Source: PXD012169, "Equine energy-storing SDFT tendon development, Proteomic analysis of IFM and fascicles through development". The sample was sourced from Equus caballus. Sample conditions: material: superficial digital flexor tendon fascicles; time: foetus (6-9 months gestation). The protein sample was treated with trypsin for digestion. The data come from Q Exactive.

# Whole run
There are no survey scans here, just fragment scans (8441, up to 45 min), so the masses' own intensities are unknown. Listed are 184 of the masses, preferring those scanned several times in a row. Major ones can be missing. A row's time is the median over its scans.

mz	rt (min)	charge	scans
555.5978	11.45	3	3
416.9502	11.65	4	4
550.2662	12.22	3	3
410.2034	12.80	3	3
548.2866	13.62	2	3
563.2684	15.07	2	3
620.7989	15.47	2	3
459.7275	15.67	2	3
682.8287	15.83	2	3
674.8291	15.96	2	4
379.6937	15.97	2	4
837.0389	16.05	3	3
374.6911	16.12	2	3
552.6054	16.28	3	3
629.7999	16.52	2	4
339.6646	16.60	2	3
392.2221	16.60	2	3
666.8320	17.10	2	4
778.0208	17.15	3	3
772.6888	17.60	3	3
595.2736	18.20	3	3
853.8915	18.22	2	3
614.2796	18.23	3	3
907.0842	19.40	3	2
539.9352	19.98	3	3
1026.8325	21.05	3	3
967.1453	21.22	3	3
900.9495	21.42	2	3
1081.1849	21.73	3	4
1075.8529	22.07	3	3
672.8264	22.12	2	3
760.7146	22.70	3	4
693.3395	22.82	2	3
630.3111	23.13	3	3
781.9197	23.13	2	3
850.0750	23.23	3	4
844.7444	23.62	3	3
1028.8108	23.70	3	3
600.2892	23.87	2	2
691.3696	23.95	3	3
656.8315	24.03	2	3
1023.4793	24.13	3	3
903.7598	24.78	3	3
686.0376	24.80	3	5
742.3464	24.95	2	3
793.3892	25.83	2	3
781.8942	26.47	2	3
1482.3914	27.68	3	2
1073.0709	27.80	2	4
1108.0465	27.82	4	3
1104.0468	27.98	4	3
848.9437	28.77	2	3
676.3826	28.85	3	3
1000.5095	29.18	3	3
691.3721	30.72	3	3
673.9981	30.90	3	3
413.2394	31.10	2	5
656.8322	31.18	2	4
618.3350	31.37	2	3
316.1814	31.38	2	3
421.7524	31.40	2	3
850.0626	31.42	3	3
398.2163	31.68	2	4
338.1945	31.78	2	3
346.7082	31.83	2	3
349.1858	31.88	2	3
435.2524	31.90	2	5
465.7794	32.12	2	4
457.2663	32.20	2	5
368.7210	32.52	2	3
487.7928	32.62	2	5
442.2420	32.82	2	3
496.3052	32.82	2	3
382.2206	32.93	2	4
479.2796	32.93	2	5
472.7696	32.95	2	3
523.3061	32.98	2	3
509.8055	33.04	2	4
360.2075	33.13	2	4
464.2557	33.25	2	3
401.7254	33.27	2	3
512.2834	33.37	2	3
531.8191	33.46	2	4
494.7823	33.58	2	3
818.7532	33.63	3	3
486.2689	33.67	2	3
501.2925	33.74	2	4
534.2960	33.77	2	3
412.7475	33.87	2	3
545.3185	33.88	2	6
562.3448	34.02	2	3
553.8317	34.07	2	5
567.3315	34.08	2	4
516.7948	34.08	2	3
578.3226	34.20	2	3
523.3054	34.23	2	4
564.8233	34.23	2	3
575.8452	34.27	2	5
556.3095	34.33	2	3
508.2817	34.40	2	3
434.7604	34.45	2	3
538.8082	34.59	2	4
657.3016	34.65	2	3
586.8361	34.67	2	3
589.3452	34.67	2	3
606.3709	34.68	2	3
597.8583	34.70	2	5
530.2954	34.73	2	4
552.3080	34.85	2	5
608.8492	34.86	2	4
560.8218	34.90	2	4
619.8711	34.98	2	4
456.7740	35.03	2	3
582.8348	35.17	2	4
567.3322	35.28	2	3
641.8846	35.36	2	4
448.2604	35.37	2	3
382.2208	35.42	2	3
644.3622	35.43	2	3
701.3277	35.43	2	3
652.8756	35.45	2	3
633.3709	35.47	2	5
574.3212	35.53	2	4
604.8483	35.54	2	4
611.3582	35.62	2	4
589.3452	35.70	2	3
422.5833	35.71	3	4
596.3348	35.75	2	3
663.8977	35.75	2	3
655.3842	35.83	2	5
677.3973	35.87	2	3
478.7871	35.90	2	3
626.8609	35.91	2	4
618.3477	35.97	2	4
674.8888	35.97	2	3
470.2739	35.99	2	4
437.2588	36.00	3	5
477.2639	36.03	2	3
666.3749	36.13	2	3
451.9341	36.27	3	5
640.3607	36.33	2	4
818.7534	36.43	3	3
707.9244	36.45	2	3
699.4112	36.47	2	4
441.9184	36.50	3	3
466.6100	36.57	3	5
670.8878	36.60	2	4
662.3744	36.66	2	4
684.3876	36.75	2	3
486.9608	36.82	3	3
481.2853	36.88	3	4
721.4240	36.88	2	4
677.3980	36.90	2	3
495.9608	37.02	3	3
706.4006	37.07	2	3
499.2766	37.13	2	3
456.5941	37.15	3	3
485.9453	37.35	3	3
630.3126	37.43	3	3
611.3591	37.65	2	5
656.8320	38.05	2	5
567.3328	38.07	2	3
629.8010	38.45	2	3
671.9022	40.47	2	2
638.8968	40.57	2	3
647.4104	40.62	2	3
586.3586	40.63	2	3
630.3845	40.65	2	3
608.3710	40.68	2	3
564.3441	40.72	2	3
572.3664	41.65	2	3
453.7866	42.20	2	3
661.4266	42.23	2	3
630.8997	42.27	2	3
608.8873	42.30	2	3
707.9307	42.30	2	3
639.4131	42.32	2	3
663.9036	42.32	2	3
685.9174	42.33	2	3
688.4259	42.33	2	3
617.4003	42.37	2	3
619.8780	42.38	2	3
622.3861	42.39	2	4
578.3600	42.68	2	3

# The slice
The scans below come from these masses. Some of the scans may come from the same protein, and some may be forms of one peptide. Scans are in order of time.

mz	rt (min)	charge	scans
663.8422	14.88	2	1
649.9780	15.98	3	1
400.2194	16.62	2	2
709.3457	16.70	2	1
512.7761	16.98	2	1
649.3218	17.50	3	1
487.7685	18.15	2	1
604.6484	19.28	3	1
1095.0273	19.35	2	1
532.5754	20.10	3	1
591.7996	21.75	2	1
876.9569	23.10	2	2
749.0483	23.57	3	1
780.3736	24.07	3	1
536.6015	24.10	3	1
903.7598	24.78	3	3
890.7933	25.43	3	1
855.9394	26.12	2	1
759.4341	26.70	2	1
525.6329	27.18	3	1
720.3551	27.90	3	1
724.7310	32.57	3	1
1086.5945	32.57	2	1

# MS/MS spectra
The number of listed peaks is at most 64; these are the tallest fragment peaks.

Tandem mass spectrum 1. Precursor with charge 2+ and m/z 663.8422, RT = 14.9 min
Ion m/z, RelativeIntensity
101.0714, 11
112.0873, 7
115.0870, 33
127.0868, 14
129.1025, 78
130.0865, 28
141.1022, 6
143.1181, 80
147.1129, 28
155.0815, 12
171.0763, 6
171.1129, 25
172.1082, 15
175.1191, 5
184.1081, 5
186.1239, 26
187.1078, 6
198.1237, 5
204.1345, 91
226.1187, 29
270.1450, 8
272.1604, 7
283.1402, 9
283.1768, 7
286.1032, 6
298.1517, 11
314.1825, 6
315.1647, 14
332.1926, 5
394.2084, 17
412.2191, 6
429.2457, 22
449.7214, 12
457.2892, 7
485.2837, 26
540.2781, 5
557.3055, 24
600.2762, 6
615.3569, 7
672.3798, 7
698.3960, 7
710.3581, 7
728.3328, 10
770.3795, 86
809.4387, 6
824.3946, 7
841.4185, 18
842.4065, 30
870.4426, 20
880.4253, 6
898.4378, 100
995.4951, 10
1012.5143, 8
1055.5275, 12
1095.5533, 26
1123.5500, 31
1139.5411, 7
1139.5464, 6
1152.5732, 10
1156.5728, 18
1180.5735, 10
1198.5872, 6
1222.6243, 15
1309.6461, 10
Peaks accounted for: 101.0714 imm. Q; 112.0873 imm. R-NH3; 127.0868 GP-CO internal; 129.1025 y1-H2O; 130.0865 y1-NH3; 143.1181 a2; 147.1129 y1; 155.0815 GP internal; 171.0763 P[Oxidation]G internal; 171.1129 b2; 186.1239 y2-H2O; 187.1078 y2-NH3; 198.1237 PQ-CO internal; 204.1345 y2; 226.1187 PQ internal; 272.1604 b3; 283.1402 GPQ internal; 286.1032 P[Oxidation]GD internal; 314.1825 y3-H2O; 315.1647 y3-NH3; 332.1926 y3; 412.2191 y4-NH3; 429.2457 y4; 449.7214 b10(2+); 457.2892 a5; 485.2837 b5; 540.2781 y6-NH3; 557.3055 y6; 770.3795 b8; 824.3946 b9-NH3; 841.4185 b9; 842.4065 y9; 870.4426 a10; 880.4253 b10-H2O; 898.4378 b10; 995.4951 b11; 1055.5275 y11; 1095.5533 a12; 1123.5500 b12; 1139.5464 y12-NH3; 1152.5732 a13; 1156.5728 y12; 1180.5735 b13
Proposed peptide: GLTGRP[Oxidation]GDAGPQGK
How sure: moderate
Source protein: Collagen type II alpha 1 chain (COL2A1, A0A5F5PIB7), if the peptide is right

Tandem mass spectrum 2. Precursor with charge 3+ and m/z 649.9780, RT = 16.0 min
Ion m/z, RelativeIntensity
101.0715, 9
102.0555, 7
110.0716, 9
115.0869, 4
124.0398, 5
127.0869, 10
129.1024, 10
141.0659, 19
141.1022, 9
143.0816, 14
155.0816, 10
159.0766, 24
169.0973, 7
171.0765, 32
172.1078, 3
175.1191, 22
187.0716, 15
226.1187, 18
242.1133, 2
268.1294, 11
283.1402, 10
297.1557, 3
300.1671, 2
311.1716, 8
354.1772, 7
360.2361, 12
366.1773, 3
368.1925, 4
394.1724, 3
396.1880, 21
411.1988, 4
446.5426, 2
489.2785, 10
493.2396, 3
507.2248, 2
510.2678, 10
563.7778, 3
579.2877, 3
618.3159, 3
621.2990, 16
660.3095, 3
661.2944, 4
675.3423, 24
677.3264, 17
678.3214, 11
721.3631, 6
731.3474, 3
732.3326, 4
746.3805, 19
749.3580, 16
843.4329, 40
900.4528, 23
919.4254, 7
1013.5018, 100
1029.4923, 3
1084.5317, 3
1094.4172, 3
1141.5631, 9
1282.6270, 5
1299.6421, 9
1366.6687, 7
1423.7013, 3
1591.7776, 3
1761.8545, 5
Peaks accounted for: 101.0715 imm. Q; 102.0555 imm. E; 127.0869 GP-CO internal; 141.1022 PA-CO internal; 143.0816 P[Oxidation]G-CO internal; 155.0816 GP internal; 159.0766 a2; 169.0973 PA internal; 171.0765 P[Oxidation]G internal; 172.1078 y3-NH3(2+); 175.1191 y1; 187.0716 b2; 226.1187 PQ internal; 242.1133 GAP[Oxidation] internal; 268.1294 P[Oxidation]GP internal; 283.1402 GPQ internal; 354.1772 AGPQ internal; 360.2361 y3; 396.1880 P[Oxidation]GPAG internal; 489.2785 y4; 493.2396 P[Oxidation]GPAGP internal; 507.2248 b6-H2O; 618.3159 y5; 661.2944 b8-H2O; 675.3423 y6; 746.3805 y7; 843.4329 y8; 900.4528 y9; 1013.5018 y10; 1084.5317 y11; 1141.5631 y12; 1366.6687 y14; 1423.7013 y15; 1591.7776 y17; 1761.8545 y19
Proposed peptide: GEP[Oxidation]GPAGPQGAP[Oxidation]GPAGEEGKR
How sure: moderate
Source protein: Collagen type II alpha 1 chain (COL2A1, A0A5F5PIB7), if the peptide is right

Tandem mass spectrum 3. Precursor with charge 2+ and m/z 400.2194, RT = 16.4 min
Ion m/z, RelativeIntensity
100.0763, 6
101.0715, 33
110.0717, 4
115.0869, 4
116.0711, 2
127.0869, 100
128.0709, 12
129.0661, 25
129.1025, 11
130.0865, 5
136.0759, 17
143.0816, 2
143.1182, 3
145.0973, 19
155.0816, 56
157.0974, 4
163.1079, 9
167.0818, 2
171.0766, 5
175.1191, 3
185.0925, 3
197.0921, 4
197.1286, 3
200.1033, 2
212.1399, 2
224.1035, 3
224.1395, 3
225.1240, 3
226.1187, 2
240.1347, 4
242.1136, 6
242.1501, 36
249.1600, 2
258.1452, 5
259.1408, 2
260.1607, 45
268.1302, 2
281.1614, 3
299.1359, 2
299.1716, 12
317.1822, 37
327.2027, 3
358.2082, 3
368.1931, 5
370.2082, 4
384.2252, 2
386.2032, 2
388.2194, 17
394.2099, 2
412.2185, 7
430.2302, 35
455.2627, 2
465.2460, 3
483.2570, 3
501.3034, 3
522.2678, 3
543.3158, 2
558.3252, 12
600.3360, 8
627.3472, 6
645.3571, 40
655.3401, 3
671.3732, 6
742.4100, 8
Peaks accounted for: 101.0715 AG-CO internal; 127.0869 a2; 129.0661 AG internal; 129.1025 y1-H2O; 130.0865 y1-NH3; 143.0816 GP[Oxidation]-CO internal; 155.0816 b2; 157.0974 PS-CO internal; 167.0818 PS-H2O internal; 171.0766 GP[Oxidation] internal; 185.0925 PS internal; 224.1035 b3-H2O; 240.1347 SGL-H2O internal; 242.1136 b3; 242.1501 y2-H2O; 258.1452 SGL internal; 260.1607 y2; 299.1359 b4; 299.1716 y3-H2O; 317.1822 y3; 370.2082 y4-H2O; 384.2252 a5; 388.2194 y4; 394.2099 b5-H2O; 412.2185 b5; 455.2627 a6; 465.2460 b6-H2O; 483.2570 b6; 501.3034 y5; 522.2678 b7-H2O; 558.3252 y6; 627.3472 y7-H2O; 645.3571 y7; 742.4100 y8
Proposed peptide: GPSGLAGP[Oxidation]K
How sure: moderate
Source protein: Collagen type II alpha 1 chain (COL2A1, A0A5F5PIB7), if the peptide is right

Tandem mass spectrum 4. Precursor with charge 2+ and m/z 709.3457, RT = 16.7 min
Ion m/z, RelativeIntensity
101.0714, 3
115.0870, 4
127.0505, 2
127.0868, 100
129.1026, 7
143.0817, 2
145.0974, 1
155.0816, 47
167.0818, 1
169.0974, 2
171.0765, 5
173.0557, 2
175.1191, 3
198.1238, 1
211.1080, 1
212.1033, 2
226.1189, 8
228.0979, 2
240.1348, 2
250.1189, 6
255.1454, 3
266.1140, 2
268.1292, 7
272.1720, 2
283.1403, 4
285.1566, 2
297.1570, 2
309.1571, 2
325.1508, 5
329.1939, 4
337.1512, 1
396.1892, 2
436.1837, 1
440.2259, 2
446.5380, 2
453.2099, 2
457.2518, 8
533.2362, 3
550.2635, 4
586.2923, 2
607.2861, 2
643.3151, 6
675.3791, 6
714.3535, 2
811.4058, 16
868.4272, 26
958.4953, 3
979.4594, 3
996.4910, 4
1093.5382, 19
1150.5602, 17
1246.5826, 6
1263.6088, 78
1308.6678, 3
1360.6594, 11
Peaks accounted for: 101.0714 imm. Q; 127.0868 a2; 143.0817 P[Oxidation]G-CO internal; 155.0816 b2; 169.0974 PA internal; 171.0765 P[Oxidation]G internal; 175.1191 y1; 198.1238 PQ-CO internal; 211.1080 PP[Oxidation] internal; 226.1189 PQ internal; 240.1348 a3; 250.1189 b3-H2O; 255.1454 y2-NH3; 268.1292 b3; 272.1720 y2; 283.1403 GPQ internal; 297.1570 a4; 325.1508 b4; 329.1939 y3; 396.1892 P[Oxidation]GPQ internal; 440.2259 y4-NH3; 453.2099 P[Oxidation]GPQG internal; 457.2518 y4; 533.2362 b6-NH3; 550.2635 b6; 586.2923 y5; 607.2861 b7; 643.3151 y6; 714.3535 y7; 811.4058 y8; 868.4272 y9; 979.4594 y10-NH3; 996.4910 y10; 1093.5382 y11; 1150.5602 y12; 1246.5826 y13-NH3; 1263.6088 y13; 1360.6594 y14
Proposed peptide: GPP[Oxidation]GPQGPAGEQGPR
How sure: strong
Source protein: Collagen type II alpha 1 chain (COL2A1, A0A5F5PIB7)

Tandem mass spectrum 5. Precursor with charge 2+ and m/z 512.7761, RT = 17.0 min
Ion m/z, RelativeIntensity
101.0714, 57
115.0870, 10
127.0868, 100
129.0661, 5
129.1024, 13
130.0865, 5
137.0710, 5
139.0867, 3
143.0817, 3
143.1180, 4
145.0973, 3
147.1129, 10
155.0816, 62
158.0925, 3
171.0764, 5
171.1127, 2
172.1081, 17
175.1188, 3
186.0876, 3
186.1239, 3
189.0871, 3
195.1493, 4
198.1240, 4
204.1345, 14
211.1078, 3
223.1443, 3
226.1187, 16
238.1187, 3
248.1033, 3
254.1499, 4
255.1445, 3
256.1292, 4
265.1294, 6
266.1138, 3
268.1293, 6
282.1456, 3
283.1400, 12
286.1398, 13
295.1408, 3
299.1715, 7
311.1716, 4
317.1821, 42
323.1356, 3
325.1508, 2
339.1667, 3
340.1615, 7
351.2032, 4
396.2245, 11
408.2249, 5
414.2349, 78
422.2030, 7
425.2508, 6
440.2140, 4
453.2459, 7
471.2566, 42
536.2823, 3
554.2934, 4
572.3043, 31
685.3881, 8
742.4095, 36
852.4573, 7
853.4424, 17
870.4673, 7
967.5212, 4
Peaks accounted for: 101.0714 imm. Q; 127.0868 a2; 129.1024 y1-H2O; 130.0865 y1-NH3; 137.0710 b2-H2O; 143.0817 P[Oxidation]G-CO internal; 143.1180 GL-CO internal; 147.1129 y1; 155.0816 b2; 158.0925 QG-CO internal; 171.0764 P[Oxidation]G internal; 171.1127 GL internal; 186.0876 QG internal; 186.1239 y2-H2O; 198.1240 PQ-CO internal; 204.1345 y2; 211.1078 PP[Oxidation] internal; 226.1187 PQ internal; 238.1187 TGP-H2O internal; 255.1445 a3; 256.1292 TGP internal; 265.1294 b3-H2O; 266.1138 b3-NH3; 268.1293 GPP[Oxidation] internal; 283.1400 b3; 299.1715 y3-H2O; 317.1821 y3; 323.1356 b4-NH3; 325.1508 GPP[Oxidation]G internal; 340.1615 b4; 396.2245 y4-H2O; 414.2349 y4; 425.2508 a5; 453.2459 b5; 471.2566 y5; 536.2823 b6-H2O; 554.2934 b6; 572.3043 y6; 685.3881 y7; 742.4095 y8; 852.4573 y9-H2O; 853.4424 y9-NH3; 870.4673 y9; 967.5212 y10
Proposed peptide: GPQGLTGPP[Oxidation]GK
How sure: moderate
Source protein: Collagen alpha-2(XI) chain (COL11A2, A0A9L0SVZ6), if the peptide is right

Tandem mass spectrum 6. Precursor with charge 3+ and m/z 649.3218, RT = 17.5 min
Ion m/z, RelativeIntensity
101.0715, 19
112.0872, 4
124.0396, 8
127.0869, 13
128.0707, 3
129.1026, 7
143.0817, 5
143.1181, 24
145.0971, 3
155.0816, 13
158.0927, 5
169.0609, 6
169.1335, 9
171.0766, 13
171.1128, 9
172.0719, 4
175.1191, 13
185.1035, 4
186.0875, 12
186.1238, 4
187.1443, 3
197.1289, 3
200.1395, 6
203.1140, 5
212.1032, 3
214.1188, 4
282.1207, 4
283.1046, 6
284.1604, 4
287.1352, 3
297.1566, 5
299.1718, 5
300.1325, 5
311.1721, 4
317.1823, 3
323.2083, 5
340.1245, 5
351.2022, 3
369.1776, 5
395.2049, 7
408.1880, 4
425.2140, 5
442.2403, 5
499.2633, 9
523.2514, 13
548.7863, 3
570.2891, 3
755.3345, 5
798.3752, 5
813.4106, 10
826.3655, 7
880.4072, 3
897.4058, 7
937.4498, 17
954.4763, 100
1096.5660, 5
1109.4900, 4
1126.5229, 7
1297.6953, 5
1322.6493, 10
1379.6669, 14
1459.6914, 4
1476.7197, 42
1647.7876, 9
Peaks accounted for: 101.0715 imm. Q; 112.0872 imm. R-NH3; 127.0869 PG-CO internal; 143.0817 P[Oxidation]G-CO internal; 143.1181 a2; 155.0816 PG internal; 158.0927 y1-NH3; 169.1335 PV-CO internal; 171.0766 P[Oxidation]G internal; 171.1128 b2; 172.0719 GN internal; 175.1191 y1; 186.0875 QG internal; 197.1289 PV internal; 212.1032 NP internal; 299.1718 b3; 300.1325 QGN internal; 311.1721 GPVG internal; 351.2022 PGPV internal; 369.1776 PVGD internal; 425.2140 y4-NH3; 442.2403 y4; 499.2633 y5; 523.2514 PGPVGD internal; 937.4498 y9-NH3; 954.4763 y9; 1109.4900 y11-NH3; 1126.5229 y11; 1322.6493 y13; 1379.6669 y14; 1459.6914 y15-NH3; 1476.7197 y15; 1647.7876 y17
Proposed peptide: GIQGNPGPVGDP[Oxidation]GERGPP[Oxidation]GR
How sure: moderate
Source protein: Collagen alpha-2(XI) chain (COL11A2, A0A9L0SVZ6), if the peptide is right

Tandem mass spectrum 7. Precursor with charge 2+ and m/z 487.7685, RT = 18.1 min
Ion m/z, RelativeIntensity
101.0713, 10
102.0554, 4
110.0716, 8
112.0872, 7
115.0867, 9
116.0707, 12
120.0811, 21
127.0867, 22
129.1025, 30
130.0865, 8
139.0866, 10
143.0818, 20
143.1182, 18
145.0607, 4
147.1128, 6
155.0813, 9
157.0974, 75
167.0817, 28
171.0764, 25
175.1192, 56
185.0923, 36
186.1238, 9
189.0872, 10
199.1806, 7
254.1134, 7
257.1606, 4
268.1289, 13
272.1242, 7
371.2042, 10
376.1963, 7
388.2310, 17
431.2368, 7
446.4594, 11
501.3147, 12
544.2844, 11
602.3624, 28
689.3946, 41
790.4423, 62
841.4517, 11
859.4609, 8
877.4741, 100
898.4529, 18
Peaks accounted for: 112.0872 imm. R-NH3; 157.0974 a2; 167.0817 b2-H2O; 171.0764 ST-H2O internal; 175.1192 y1; 185.0923 b2; 189.0872 ST internal; 257.1606 y2-NH3; 268.1289 b3-H2O; 371.2042 y3-NH3; 388.2310 y3; 501.3147 y4; 602.3624 y5; 689.3946 y6; 790.4423 y7; 859.4609 y8-H2O; 877.4741 y8
Proposed peptide: PSTSTLNVR
How sure: very strong
Source protein: Collagen alpha-1(XII) chain (COL12A1, A0A3Q2HPX3)

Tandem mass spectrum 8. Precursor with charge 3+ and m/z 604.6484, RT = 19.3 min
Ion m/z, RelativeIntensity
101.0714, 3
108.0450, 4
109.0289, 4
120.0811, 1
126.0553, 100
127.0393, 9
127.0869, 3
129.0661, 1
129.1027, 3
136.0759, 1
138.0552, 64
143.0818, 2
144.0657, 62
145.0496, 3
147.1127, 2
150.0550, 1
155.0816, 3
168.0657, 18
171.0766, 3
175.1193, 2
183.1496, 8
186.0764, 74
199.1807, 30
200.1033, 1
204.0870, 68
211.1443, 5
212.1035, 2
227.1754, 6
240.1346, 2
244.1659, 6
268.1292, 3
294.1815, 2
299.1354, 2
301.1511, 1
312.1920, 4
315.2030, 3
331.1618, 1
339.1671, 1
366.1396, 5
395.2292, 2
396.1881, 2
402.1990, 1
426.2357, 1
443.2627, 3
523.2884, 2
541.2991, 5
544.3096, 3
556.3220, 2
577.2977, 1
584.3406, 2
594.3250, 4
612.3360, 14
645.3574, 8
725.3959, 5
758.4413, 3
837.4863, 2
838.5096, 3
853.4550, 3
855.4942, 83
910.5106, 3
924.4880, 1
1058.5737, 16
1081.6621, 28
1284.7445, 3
Peaks accounted for: 101.0714 imm. Q; 129.1027 y1-H2O; 138.0552 ox HexNAc fragment; 144.0657 ox HexNAc fragment; 147.1127 y1; 168.0657 ox HexNAc-2H2O; 183.1496 IP-CO internal; 186.0764 ox HexNAc-H2O; 199.1807 a2; 200.1033 QA internal; 204.0870 ox HexNAc; 211.1443 IP internal; 227.1754 b2; 244.1659 y2; 294.1815 PLT-H2O internal; 301.1511 TQA internal; 312.1920 PLT internal; 315.2030 y3; 331.1618 TTQ internal; 366.1396 ox HexHexNAc; 402.1990 TTQA internal; 426.2357 y4-NH3; 443.2627 y4; 541.2991 PLTTQ internal; 544.3096 y5; 612.3360 PLTTQA internal; 645.3574 y6; 758.4413 y7; 837.4863 y8-H2O; 838.5096 b8; 855.4942 y8; 1081.6621 Y0; 1284.7445 Y1
Proposed peptide: LIPLTTQAPK, carrying O-linked sugar of composition HexNAc2Hex2 (+730.264 Da) at an undetermined site
How sure: strong
Source protein: Collagen alpha-1(XII) chain (COL12A1, A0A3Q2HPX3)

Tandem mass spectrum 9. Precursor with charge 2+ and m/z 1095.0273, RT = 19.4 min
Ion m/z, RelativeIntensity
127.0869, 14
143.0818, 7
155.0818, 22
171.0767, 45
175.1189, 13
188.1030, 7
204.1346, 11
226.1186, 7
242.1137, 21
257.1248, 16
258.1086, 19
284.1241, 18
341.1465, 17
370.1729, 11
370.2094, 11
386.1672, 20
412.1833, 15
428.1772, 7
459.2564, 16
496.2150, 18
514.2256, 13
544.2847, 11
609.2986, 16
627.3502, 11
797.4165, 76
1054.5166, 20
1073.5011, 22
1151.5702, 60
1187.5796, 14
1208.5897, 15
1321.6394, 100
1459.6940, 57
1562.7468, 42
Peaks accounted for: 127.0869 GP-CO internal; 143.0818 P[Oxidation]G-CO internal; 155.0818 GP internal; 171.0767 P[Oxidation]G internal; 204.1346 y2; 226.1186 GPA internal; 242.1137 GAP[Oxidation] internal; 258.1086 b3; 386.1672 b5; 412.1833 P[Oxidation]GAP[Oxidation]G internal; 428.1772 P[Oxidation]GSP[Oxidation]G internal; 459.2564 y5; 609.2986 b8-H2O; 627.3502 y7; 797.4165 y9; 1054.5166 y12; 1151.5702 y13; 1208.5897 y14; 1321.6394 y15; 1562.7468 y18
Proposed peptide: GEAGALGAP[Oxidation]GAP[Oxidation]GPP[Oxidation]GSP[Oxidation]GPAGPTGK
How sure: weak
Source protein: Collagen type II alpha 1 chain (COL2A1, A0A5F5PIB7), if the peptide is right

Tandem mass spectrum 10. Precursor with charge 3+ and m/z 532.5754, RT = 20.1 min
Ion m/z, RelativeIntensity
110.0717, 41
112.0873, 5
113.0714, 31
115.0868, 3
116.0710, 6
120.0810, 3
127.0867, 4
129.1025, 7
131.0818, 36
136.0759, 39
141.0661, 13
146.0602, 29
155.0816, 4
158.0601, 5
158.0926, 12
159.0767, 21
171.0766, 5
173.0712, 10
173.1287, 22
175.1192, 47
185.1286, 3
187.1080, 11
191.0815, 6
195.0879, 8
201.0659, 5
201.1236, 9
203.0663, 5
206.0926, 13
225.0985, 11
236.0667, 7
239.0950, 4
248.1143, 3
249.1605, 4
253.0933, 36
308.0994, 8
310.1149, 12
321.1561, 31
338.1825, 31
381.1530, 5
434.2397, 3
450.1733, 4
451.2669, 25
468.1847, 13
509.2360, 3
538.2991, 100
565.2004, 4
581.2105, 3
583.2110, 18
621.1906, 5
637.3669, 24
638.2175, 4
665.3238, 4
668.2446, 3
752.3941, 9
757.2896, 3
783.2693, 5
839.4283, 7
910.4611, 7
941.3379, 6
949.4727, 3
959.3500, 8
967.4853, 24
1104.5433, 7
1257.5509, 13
Peaks accounted for: 110.0717 imm. H; 112.0873 imm. R-NH3; 131.0818 a2; 136.0759 imm. Y; 141.0661 b2-H2O; 158.0926 y1-NH3; 159.0767 b2; 173.1287 SL-CO internal; 175.1192 y1; 187.1080 VS internal; 195.0879 HG internal; 201.1236 SL internal; 203.0663 SD internal; 225.0985 DH-CO internal; 253.0933 DH internal; 310.1149 DHG internal; 321.1561 y2-NH3; 338.1825 y2; 381.1530 DHGA internal; 434.2397 y3-NH3; 451.2669 y3; 538.2991 y4; 637.3669 y5; 668.2446 b6-H2O; 752.3941 y6; 757.2896 b7; 839.4283 y7; 910.4611 y8; 941.3379 b9-H2O; 949.4727 y9-H2O; 959.3500 b9; 967.4853 y9; 1104.5433 y10
Proposed peptide: GTW[Dioxidation]DHGASDVSLYR
How sure: strong
Source protein: Collagen alpha-1(XII) chain (COL12A1, A0A3Q2HPX3)

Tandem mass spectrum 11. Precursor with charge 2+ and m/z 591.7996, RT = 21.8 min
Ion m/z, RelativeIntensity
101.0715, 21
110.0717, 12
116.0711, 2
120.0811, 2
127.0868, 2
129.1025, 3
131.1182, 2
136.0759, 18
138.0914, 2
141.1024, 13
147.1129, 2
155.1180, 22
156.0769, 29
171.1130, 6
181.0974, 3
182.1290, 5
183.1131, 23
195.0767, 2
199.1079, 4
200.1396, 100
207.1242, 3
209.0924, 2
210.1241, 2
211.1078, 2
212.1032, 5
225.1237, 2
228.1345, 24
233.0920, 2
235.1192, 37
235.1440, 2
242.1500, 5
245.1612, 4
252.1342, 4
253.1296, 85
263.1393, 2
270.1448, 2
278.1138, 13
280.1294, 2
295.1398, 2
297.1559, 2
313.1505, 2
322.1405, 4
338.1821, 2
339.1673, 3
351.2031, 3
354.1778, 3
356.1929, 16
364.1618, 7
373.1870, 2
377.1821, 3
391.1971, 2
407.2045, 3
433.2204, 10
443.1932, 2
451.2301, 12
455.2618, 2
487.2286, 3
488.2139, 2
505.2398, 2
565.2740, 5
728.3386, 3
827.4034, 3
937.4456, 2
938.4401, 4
Peaks accounted for: 101.0715 imm. Q; 110.0717 imm. H; 136.0759 imm. Y; 156.0769 y1; 171.1130 PT-CO internal; 181.0974 PT-H2O internal; 199.1079 PT internal; 200.1396 a2; 210.1241 b2-H2O; 211.1078 b2-NH3; 212.1032 NP internal; 228.1345 b2; 235.1192 y2-H2O; 235.1440 VY-CO internal; 242.1500 IQ internal; 253.1296 y2; 263.1393 VY internal; 278.1138 YN internal; 295.1398 NPT-H2O internal; 313.1505 NPT internal; 338.1821 b3-H2O; 339.1673 b3-NH3; 354.1778 y3; 356.1929 b3; 377.1821 VYN internal; 391.1971 QVY internal; 433.2204 y4-H2O; 451.2301 y4; 455.2618 b4; 505.2398 QVYN internal; 565.2740 y5; 728.3386 y6; 827.4034 y7; 937.4456 y8-H2O; 938.4401 y8-NH3
Proposed peptide: NIQVYNPTPH
How sure: very strong
Source protein: Collagen alpha-1(XII) chain (COL12A1, A0A3Q2HPX3)

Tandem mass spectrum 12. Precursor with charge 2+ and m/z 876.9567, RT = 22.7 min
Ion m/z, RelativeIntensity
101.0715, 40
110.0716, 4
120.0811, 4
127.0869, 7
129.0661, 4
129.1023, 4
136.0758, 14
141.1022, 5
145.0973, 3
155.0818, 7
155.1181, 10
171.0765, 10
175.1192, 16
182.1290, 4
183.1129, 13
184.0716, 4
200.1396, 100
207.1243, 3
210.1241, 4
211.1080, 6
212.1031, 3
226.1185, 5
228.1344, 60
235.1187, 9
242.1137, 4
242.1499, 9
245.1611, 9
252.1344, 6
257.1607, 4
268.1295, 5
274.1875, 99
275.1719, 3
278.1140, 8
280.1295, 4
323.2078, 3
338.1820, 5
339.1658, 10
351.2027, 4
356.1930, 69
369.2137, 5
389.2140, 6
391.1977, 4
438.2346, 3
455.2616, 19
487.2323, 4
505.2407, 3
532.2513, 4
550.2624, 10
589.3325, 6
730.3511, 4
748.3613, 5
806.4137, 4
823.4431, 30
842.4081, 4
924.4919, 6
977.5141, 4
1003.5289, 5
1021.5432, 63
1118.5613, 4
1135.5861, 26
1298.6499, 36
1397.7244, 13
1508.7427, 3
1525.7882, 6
Against scan 11, the neutral mass is about 570.31 Da heavier. Shared peaks include scan 11's b2, b3 and b4. Moved by the same mass: that scan's y2 to 823.4431 (y7 here), y3 to 924.4919 (y8 here), y4 to 1021.5432 (y9 here), y5 to 1135.5861 (y10 here), y6 to 1298.6499 (y11 here).
Peaks accounted for: 101.0715 imm. Q; 110.0716 imm. H; 136.0758 imm. Y; 175.1192 y1; 200.1396 a2; 207.1243 PH-CO internal; 210.1241 b2-H2O; 211.1080 b2-NH3; 212.1031 NP internal; 228.1344 b2; 235.1187 PH internal; 242.1499 IQ internal; 257.1607 y2-NH3; 274.1875 y2; 278.1140 YN internal; 338.1820 b3-H2O; 339.1658 b3-NH3; 356.1930 b3; 389.2140 y3; 391.1977 QVY internal; 438.2346 b4-NH3; 455.2616 b4; 505.2407 QVYN internal; 550.2624 PHSLD internal; 589.3325 y5; 806.4137 y7-NH3; 823.4431 y7; 924.4919 y8; 1003.5289 y9-H2O; 1021.5432 y9; 1118.5613 y10-NH3; 1135.5861 y10; 1298.6499 y11; 1397.7244 y12; 1508.7427 y13-NH3; 1525.7882 y13
Proposed peptide: NIQVYNPTPHSLDVR
How sure: very strong
Source protein: Collagen alpha-1(XII) chain (COL12A1, A0A3Q2HPX3)

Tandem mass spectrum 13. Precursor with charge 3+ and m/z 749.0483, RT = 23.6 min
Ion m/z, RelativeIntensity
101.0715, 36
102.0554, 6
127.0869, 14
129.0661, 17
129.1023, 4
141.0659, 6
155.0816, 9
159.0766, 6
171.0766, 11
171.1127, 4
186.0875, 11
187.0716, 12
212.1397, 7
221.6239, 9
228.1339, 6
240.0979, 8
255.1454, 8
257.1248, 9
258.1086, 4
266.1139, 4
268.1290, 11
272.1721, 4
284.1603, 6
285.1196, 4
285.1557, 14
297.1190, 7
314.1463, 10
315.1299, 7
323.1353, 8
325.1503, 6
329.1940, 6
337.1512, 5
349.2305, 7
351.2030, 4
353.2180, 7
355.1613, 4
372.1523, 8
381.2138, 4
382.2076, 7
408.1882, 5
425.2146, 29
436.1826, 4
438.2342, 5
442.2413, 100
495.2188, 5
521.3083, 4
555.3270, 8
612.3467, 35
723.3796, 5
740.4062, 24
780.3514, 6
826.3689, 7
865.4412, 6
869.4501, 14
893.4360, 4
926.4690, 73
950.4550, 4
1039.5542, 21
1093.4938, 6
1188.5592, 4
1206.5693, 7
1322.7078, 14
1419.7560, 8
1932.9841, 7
Peaks accounted for: 101.0715 a2; 102.0554 imm. E; 127.0869 GP-CO internal; 129.0661 b2; 141.0659 TG-H2O internal; 155.0816 GP internal; 159.0766 TG internal; 171.0766 P[Oxidation]G internal; 171.1127 GL internal; 186.0875 QG internal; 187.0716 GE internal; 221.6239 y4(2+); 240.0979 b3-NH3; 255.1454 y2-NH3; 257.1248 b3; 258.1086 EQ internal; 268.1290 GPP[Oxidation] internal; 272.1721 y2; 284.1603 P[Oxidation]GL internal; 297.1190 b4-NH3; 314.1463 b4; 315.1299 GEQ internal; 325.1503 GPP[Oxidation]G internal; 329.1940 y3; 355.1613 PP[Oxidation]GS internal; 372.1523 GEQG internal; 381.2138 PP[Oxidation]GL internal; 425.2146 y4-NH3; 442.2413 y4; 555.3270 y5; 612.3467 y6; 723.3796 y7-NH3; 740.4062 y7; 826.3689 b10; 869.4501 y8; 926.4690 y9; 1039.5542 y10; 1093.4938 b13; 1188.5592 b14-H2O; 1206.5693 b14; 1322.7078 y13; 1419.7560 y14
Proposed peptide: GAQGPP[Oxidation]GSTGPP[Oxidation]GLIGEQGIP[Oxidation]GPR
How sure: moderate
Source protein: Collagen alpha-3(VI) chain (COL6A3, A0A5F5PTP6), if the peptide is right

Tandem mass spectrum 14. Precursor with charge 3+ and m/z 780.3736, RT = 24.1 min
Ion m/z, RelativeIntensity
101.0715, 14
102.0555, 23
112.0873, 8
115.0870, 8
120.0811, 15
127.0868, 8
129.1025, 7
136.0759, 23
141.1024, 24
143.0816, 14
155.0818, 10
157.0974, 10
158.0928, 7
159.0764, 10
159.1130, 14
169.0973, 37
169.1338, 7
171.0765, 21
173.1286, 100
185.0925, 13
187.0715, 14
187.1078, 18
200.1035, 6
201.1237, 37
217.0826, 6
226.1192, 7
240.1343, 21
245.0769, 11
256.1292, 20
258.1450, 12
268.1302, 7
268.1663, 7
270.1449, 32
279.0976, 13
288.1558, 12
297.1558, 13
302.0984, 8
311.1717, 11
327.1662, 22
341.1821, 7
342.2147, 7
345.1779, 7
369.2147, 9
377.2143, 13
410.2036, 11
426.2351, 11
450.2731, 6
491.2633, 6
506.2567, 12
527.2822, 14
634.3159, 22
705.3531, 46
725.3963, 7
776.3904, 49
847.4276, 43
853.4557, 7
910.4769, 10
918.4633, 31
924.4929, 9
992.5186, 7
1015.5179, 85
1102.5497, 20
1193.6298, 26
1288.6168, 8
Peaks accounted for: 101.0715 imm. Q; 102.0555 imm. E; 112.0873 imm. R-NH3; 115.0870 AA-CO internal; 136.0759 imm. Y; 141.1024 PA-CO internal; 143.0816 AA internal; 157.0974 SP-CO internal; 158.0928 y1-NH3; 159.0764 SA internal; 159.1130 VS-CO internal; 169.0973 PA internal; 173.1286 a2; 185.0925 SP internal; 187.0715 EG internal; 187.1078 VS internal; 200.1035 AQ internal; 201.1237 b2; 217.0826 ES internal; 240.1343 PAA internal; 245.0769 DE internal; 256.1292 SPA internal; 258.1450 VSA internal; 270.1449 b3-H2O; 279.0976 YD internal; 288.1558 b3; 302.0984 DEG internal; 311.1717 PAAA internal; 327.1662 SPAA internal; 345.1779 SVSA internal; 369.2147 b4-H2O; 377.2143 y3; 506.2567 y4; 527.2822 b6-H2O; 634.3159 y5; 705.3531 y6; 776.3904 y7; 847.4276 y8; 918.4633 y9; 1015.5179 y10; 1102.5497 y11; 1288.6168 y13
Proposed peptide: TVSVSAVYDEGESPAAAAQETTR
How sure: very strong
Source protein: a variant or close relative of Collagen alpha-1(XII) chain (COL12A1, A0A3Q2HPX3)

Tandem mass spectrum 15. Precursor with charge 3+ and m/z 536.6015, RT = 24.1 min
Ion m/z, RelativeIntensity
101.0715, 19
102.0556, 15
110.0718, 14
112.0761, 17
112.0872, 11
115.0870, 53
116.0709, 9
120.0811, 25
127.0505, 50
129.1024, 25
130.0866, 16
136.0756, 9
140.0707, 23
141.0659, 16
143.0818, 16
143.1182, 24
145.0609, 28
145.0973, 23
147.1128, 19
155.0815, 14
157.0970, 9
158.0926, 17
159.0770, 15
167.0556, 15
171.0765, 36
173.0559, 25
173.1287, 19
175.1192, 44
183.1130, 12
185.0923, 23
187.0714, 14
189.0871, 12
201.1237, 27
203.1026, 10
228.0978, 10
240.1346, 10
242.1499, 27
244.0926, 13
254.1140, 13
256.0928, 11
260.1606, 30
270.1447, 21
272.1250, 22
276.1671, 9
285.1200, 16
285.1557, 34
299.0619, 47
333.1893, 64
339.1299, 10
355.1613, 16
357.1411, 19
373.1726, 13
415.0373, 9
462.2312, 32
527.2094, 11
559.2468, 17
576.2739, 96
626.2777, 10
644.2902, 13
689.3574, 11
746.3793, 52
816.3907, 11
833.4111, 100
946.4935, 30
Peaks accounted for: 102.0556 imm. E; 112.0872 imm. R-NH3; 145.0609 a2; 158.0926 y1-NH3; 173.0559 b2; 175.1192 y1; 256.0928 b3-H2O; 276.1671 y2; 285.1557 GLN internal; 333.1893 y3; 357.1411 b4-H2O; 462.2312 y4; 559.2468 y5-NH3; 576.2739 y5; 644.2902 b7-H2O; 689.3574 y6; 746.3793 y7; 816.3907 y8-NH3; 833.4111 y8; 946.4935 y9
Proposed peptide: GDTTSTVLSGLNEGTR
How sure: very strong
Source protein: Collagen alpha-1(XII) chain (COL12A1, A0A3Q2HPX3)

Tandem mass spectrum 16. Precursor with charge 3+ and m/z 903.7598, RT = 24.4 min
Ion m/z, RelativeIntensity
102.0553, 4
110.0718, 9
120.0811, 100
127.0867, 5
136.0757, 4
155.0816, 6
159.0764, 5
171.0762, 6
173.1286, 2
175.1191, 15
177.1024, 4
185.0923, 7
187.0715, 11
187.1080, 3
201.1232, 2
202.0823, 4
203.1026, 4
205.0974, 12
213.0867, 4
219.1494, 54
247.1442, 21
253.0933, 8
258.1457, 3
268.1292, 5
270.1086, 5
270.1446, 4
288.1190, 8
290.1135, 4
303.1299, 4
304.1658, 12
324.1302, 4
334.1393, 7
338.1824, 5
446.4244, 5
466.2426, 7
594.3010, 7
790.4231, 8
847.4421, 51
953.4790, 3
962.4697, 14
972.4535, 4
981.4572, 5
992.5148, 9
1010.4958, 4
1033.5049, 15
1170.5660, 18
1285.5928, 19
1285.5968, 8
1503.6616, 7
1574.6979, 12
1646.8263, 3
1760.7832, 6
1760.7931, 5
Peaks accounted for: 102.0553 imm. E; 110.0718 imm. H; 120.0811 imm. F; 127.0867 GP-CO internal; 136.0757 imm. Y; 155.0816 GP internal; 159.0764 GE-CO internal; 173.1286 SL-CO internal; 175.1191 y1; 177.1024 FG-CO internal; 185.0923 TT-H2O internal; 187.0715 GE internal; 187.1080 SV internal; 201.1232 SL internal; 202.0823 NS internal; 203.1026 TT internal; 205.0974 FG internal; 219.1494 a2; 247.1442 b2; 253.0933 DH internal; 258.1457 SVA internal; 270.1086 DGP internal; 288.1190 GET internal; 290.1135 AW[Dioxidation] internal; 303.1299 TNS internal; 304.1658 b3; 324.1302 DHA internal; 334.1393 FGE internal; 338.1824 y2; 466.2426 y3; 594.3010 y4; 790.4231 y6; 847.4421 y7; 962.4697 y8; 972.4535 y17-NH3(2+); 1033.5049 y9; 1170.5660 y10; 1285.5928 y11; 1503.6616 y12; 1574.6979 y13; 1760.7931 y15
Proposed peptide: VFGETTNSLSVAW[Dioxidation]DHADGPVQQYR
How sure: strong
Source protein: Collagen alpha-1(XII) chain (COL12A1, A0A3Q2HPX3)

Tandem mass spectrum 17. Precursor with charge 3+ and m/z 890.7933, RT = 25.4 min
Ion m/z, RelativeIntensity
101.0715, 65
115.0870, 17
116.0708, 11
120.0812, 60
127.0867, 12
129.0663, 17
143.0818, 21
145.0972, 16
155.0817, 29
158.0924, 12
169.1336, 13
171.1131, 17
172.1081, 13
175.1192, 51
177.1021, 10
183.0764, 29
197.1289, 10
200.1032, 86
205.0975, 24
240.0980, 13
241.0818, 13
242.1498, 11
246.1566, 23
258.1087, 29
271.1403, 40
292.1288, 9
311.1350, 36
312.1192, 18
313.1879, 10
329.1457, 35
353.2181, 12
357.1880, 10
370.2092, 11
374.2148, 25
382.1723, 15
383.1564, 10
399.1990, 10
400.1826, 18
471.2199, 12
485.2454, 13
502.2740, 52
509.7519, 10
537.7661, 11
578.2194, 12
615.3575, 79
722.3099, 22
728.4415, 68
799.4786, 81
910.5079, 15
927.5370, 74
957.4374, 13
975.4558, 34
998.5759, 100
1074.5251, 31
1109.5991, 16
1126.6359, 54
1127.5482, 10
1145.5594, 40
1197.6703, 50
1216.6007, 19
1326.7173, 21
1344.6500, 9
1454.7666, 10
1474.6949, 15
Peaks accounted for: 101.0715 imm. Q; 115.0870 AA-CO internal; 120.0812 imm. F; 143.0818 AA internal; 158.0924 y1-NH3; 171.1131 VA internal; 172.1081 AQ-CO internal; 175.1192 y1; 177.1021 a2; 200.1032 AQ internal; 205.0975 b2; 240.0980 QE-H2O internal; 242.1498 LQ internal; 246.1566 y2; 258.1087 QE internal; 271.1403 AAQ internal; 292.1288 b3; 311.1350 AQE-H2O internal; 313.1879 QAI internal; 329.1457 AQE internal; 357.1880 y3-NH3; 370.2092 LQQ internal; 374.2148 y3; 382.1723 b9(2+); 399.1990 AQAQ internal; 400.1826 AAQE internal; 485.2454 y4-NH3; 502.2740 y4; 537.7661 b12(2+); 578.2194 b7; 615.3575 y5; 728.4415 y6; 799.4786 y7; 910.5079 y8-NH3; 927.5370 y8; 957.4374 b11-H2O; 975.4558 b11; 998.5759 y9; 1074.5251 b12; 1109.5991 y10-NH3; 1126.6359 y10; 1127.5482 b13-H2O; 1145.5594 b13; 1197.6703 y11; 1216.6007 b14; 1326.7173 y12; 1344.6500 b15; 1454.7666 y13
Proposed peptide: FGSGGGDKGP[Oxidation]VVAAQEAQAQAILQQAR
How sure: moderate
Source protein: Collagen alpha-2(XI) chain (COL11A2, A0A9L0SVZ6), if the peptide is right

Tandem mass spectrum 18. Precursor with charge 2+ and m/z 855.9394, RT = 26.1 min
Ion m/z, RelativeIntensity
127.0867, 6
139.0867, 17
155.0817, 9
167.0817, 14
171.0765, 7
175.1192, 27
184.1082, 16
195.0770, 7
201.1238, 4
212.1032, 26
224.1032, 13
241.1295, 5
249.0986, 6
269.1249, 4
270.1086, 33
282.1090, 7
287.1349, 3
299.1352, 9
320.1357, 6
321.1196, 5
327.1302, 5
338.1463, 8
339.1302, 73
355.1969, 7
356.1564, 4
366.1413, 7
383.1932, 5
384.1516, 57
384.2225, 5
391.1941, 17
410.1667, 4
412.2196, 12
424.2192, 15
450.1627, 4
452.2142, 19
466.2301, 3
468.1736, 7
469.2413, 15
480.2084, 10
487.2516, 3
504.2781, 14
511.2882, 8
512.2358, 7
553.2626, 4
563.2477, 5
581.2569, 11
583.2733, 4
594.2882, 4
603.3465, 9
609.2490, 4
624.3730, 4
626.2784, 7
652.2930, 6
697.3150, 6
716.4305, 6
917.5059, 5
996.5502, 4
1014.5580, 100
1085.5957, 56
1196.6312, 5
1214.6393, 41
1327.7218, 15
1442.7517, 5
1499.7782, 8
Peaks accounted for: 127.0867 PG-CO internal; 155.0817 PG internal; 175.1192 y1; 184.1082 a2; 201.1238 IS internal; 212.1032 b2; 241.1295 a3; 269.1249 b3; 270.1086 PGD internal; 287.1349 y2-NH3; 299.1352 PSN internal; 356.1564 a4; 366.1413 b4-H2O; 383.1932 PGDL internal; 384.1516 b4; 391.1941 y3; 412.2196 PSNL internal; 487.2516 y4-NH3; 504.2781 y4; 511.2882 PSNLV internal; 512.2358 PGDLE internal; 583.2733 PGDLEA internal; 603.3465 y5; 624.3730 PSNLVI internal; 626.2784 b6; 697.3150 b7; 716.4305 y6; 917.5059 y8; 996.5502 y9-H2O; 1014.5580 y9; 1085.5957 y10; 1196.6312 y11-H2O; 1214.6393 y11; 1327.7218 y12; 1442.7517 y13; 1499.7782 y14
Proposed peptide: [Carbamidomethyl]-GPGDLEAPSNLVISER
How sure: weak
Source protein: Collagen alpha-1(XII) chain (COL12A1, A0A3Q2HPX3), if the peptide is right

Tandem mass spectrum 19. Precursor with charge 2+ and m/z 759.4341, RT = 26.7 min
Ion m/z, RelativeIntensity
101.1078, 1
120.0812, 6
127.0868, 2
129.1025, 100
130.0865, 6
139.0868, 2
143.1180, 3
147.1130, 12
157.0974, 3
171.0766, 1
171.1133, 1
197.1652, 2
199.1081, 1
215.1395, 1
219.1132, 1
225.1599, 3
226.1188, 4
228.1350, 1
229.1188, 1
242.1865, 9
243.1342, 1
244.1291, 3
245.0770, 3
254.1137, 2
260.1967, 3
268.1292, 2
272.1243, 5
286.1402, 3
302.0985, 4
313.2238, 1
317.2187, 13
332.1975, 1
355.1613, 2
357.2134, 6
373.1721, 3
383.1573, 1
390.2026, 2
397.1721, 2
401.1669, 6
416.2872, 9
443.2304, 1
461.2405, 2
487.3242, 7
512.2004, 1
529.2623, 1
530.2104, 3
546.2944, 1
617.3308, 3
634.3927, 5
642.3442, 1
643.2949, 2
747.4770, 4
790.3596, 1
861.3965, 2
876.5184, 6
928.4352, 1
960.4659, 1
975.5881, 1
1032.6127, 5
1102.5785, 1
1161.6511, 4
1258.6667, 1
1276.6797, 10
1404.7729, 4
Peaks accounted for: 101.1078 imm. K; 120.0812 imm. F; 129.1025 y1-H2O; 130.0865 y1-NH3; 147.1130 y1; 225.1599 b2-NH3; 228.1350 AVG internal; 242.1865 b2; 260.1967 y2; 268.1292 EGV-H2O internal; 286.1402 EGV internal; 302.0985 DEG internal; 317.2187 y3; 332.1975 LFA internal; 355.1613 KDE-H2O internal; 357.2134 b3; 373.1721 KDE internal; 390.2026 ELF internal; 401.1669 DEGV internal; 416.2872 y4; 461.2405 ELFA internal; 487.3242 y5; 634.3927 y6; 642.3442 b6; 747.4770 y7; 876.5184 y8; 975.5881 y9; 1032.6127 y10; 1102.5785 b10; 1161.6511 y11; 1258.6667 b12; 1276.6797 y12; 1404.7729 y13
Proposed peptide: LKDEGVELFAVGIK
How sure: very strong
Source protein: Collagen alpha-1(XII) chain (COL12A1, A0A3Q2HPX3)

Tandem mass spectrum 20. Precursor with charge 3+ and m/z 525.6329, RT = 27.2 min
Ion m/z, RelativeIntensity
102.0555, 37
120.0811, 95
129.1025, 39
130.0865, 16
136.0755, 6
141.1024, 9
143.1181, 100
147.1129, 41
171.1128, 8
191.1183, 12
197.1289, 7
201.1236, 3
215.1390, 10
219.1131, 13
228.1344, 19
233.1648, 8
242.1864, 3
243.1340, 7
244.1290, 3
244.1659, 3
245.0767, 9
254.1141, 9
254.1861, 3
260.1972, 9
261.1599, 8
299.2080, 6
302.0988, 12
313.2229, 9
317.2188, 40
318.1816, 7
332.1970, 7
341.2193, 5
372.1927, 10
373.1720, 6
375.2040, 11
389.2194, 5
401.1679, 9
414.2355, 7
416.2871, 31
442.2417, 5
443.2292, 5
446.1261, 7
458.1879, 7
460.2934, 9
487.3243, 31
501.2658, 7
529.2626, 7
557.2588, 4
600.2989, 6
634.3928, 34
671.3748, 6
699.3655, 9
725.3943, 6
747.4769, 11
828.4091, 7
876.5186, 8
Compared with scan 19, the neutral mass is about 57.02 Da heavier. Recurring here: that scan's y1, y2, y3, y4, y5, y6, y7 and y8. Moved by the same mass: that scan's b2 to 299.2080, b3 to 414.2355, b6 to 699.3655.
Peaks accounted for: 102.0555 imm. E; 120.0811 imm. F; 129.1025 y1-H2O; 130.0865 y1-NH3; 141.1024 b2-H2O(2+); 143.1181 a1; 147.1129 y1; 171.1128 b1; 191.1183 FA-CO internal; 215.1390 EL-CO internal; 219.1131 FA internal; 228.1344 AVG internal; 233.1648 LF-CO internal; 242.1864 y2-H2O; 243.1340 EL internal; 244.1290 KD internal; 244.1659 y5(2+); 245.0767 DE internal; 260.1972 y2; 261.1599 LF internal; 299.2080 b2; 302.0988 DEG internal; 317.2188 y3; 318.1816 FAV internal; 332.1970 LFA internal; 341.2193 AVGI internal; 373.1720 KDE internal; 375.2040 FAVG internal; 401.1679 DEGV internal; 414.2355 b3; 416.2871 y4; 487.3243 y5; 600.2989 b5; 634.3928 y6; 671.3748 a6; 699.3655 b6; 747.4769 y7; 828.4091 b7; 876.5186 y8
Proposed peptide: [Carbamidomethyl]-LKDEGVELFAVGIK
How sure: strong
Source protein: Collagen alpha-1(XII) chain (COL12A1, A0A3Q2HPX3)

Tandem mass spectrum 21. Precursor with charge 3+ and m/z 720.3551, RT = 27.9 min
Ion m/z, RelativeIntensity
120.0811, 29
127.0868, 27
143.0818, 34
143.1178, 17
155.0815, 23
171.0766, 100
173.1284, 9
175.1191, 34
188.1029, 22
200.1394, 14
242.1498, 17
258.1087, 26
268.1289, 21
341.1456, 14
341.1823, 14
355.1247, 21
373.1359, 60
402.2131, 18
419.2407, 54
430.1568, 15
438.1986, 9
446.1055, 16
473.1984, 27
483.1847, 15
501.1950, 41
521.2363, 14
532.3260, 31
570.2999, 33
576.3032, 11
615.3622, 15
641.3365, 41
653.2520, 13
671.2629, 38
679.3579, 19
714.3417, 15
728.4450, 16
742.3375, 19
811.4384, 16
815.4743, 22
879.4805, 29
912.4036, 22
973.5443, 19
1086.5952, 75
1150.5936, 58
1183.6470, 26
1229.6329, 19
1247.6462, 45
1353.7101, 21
Peaks accounted for: 120.0811 imm. F; 175.1191 y1; 242.1498 b3; 258.1087 P[Oxidation]GS internal; 268.1289 P[Oxidation]GP internal; 341.1823 GLP[Oxidation]G internal; 373.1359 P[Oxidation]GSD internal; 402.2131 y3-NH3; 419.2407 y3; 430.1568 P[Oxidation]GSDG internal; 438.1986 P[Oxidation]GPP[Oxidation]G internal; 501.1950 P[Oxidation]GSDGA internal; 532.3260 y4; 615.3622 y5-CH4SO; 679.3579 y5; 714.3417 a9; 728.4450 y6-CH4SO; 742.3375 b9; 815.4743 y7-CH4SO; 879.4805 y7; 912.4036 b11; 973.5443 y9-CH4SO; 1086.5952 y10-CH4SO; 1150.5936 y10; 1183.6470 y11-CH4SO; 1229.6329 y11-H2O; 1247.6462 y11; 1353.7101 y13-CH4SO
Proposed peptide: AGLP[Oxidation]GSDGAP[Oxidation]GPP[Oxidation]GTSLM[Oxidation]LPFR
How sure: very weak
Source protein: Collagen alpha-2(XI) chain (COL11A2, A0A9L0SVZ6), if the peptide is right

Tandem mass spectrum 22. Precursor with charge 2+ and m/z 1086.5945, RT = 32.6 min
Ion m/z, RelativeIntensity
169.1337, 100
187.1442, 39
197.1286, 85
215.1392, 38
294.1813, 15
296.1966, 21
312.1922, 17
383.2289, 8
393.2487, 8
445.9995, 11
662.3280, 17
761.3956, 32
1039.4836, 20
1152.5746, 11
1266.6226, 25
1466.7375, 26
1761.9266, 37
Peaks accounted for: 187.1442 a2; 197.1286 b2-H2O; 215.1392 b2; 294.1813 b3-H2O; 296.1966 VPV internal; 312.1922 b3; 383.2289 PVVS internal; 393.2487 b4-H2O; 662.3280 y6; 761.3956 y7; 1039.4836 y9; 1152.5746 y10; 1266.6226 y11; 1466.7375 y13; 1761.9266 y16
Proposed peptide: TLPVPVVSLNIYDVGPTTMR
How sure: strong
Source protein: Collagen alpha-1(XII) chain (COL12A1, A0A3Q2HPX3)

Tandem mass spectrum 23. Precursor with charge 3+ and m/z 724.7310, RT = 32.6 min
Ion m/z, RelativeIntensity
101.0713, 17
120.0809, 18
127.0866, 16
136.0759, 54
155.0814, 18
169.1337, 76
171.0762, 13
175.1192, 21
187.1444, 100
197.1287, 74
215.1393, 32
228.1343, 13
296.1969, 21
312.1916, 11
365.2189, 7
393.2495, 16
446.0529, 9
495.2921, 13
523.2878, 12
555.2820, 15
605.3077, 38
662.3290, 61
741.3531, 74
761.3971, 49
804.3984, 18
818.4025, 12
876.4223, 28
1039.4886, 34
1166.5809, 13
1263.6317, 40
The same neutral mass as scan 22, at another charge and at about the same time. Recurring here: that scan's b2, b3, y6, y7 and y9.
Peaks accounted for: 127.0866 GP-CO internal; 136.0759 imm. Y; 155.0814 GP internal; 175.1192 y1; 187.1444 a2; 197.1287 b2-H2O; 215.1393 b2; 228.1343 LN internal; 296.1969 VPV internal; 312.1916 b3; 393.2495 b4-H2O; 605.3077 y5; 662.3290 y6; 761.3971 y7; 876.4223 y8; 1039.4886 y9
Proposed peptide: TLPVPVVSLNIYDVGPTTMR
How sure: strong
Source protein: Collagen alpha-1(XII) chain (COL12A1, A0A3Q2HPX3)

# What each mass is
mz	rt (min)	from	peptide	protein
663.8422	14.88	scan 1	GLTGRP[Oxidation]GDAGPQGK (uncertain)	COL2A1, if the peptide is right
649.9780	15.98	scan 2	GEP[Oxidation]GPAGPQGAP[Oxidation]GPAGEEGKR (uncertain)	COL2A1, if the peptide is right
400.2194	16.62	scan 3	GPSGLAGP[Oxidation]K (uncertain)	COL2A1, if the peptide is right
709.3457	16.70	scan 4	GPP[Oxidation]GPQGPAGEQGPR	COL2A1
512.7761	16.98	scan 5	GPQGLTGPP[Oxidation]GK (uncertain)	COL11A2, if the peptide is right
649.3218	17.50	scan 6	GIQGNPGPVGDP[Oxidation]GERGPP[Oxidation]GR (uncertain)	COL11A2, if the peptide is right
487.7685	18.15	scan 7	PSTSTLNVR	COL12A1
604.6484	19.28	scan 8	LIPLTTQAPK + O-linked sugar of composition HexNAc2Hex2 (+730.264 Da) (site open)	COL12A1
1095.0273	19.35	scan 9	GEAGALGAP[Oxidation]GAP[Oxidation]GPP[Oxidation]GSP[Oxidation]GPAGPTGK (only a guess)	COL2A1, if the peptide is right
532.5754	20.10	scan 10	GTW[Dioxidation]DHGASDVSLYR	COL12A1
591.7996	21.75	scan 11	NIQVYNPTPH	COL12A1
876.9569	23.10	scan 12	NIQVYNPTPHSLDVR	COL12A1
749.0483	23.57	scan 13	GAQGPP[Oxidation]GSTGPP[Oxidation]GLIGEQGIP[Oxidation]GPR (uncertain)	COL6A3, if the peptide is right
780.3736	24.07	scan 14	TVSVSAVYDEGESPAAAAQETTR	a variant or close relative of COL12A1
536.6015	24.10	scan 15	GDTTSTVLSGLNEGTR	COL12A1
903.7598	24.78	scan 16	VFGETTNSLSVAW[Dioxidation]DHADGPVQQYR	COL12A1
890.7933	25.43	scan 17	FGSGGGDKGP[Oxidation]VVAAQEAQAQAILQQAR (uncertain)	COL11A2, if the peptide is right
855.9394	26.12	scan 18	[Carbamidomethyl]-GPGDLEAPSNLVISER (only a guess)	COL12A1, if the peptide is right
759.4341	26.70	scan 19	LKDEGVELFAVGIK	COL12A1
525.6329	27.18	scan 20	[Carbamidomethyl]-LKDEGVELFAVGIK	COL12A1
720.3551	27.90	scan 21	AGLP[Oxidation]GSDGAP[Oxidation]GPP[Oxidation]GTSLM[Oxidation]LPFR (only a guess)	COL11A2, if the peptide is right
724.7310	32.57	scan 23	TLPVPVVSLNIYDVGPTTMR	COL12A1
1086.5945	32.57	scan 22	TLPVPVVSLNIYDVGPTTMR	COL12A1

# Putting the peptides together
- Scans 7, 8, 10, 11, 12, 14, 15, 16, 19, 20, 22 and 23: 10 peptides of Collagen alpha-1(XII) chain (COL12A1, A0A3Q2HPX3) or of its close relatives. Scan 18 may belong here too.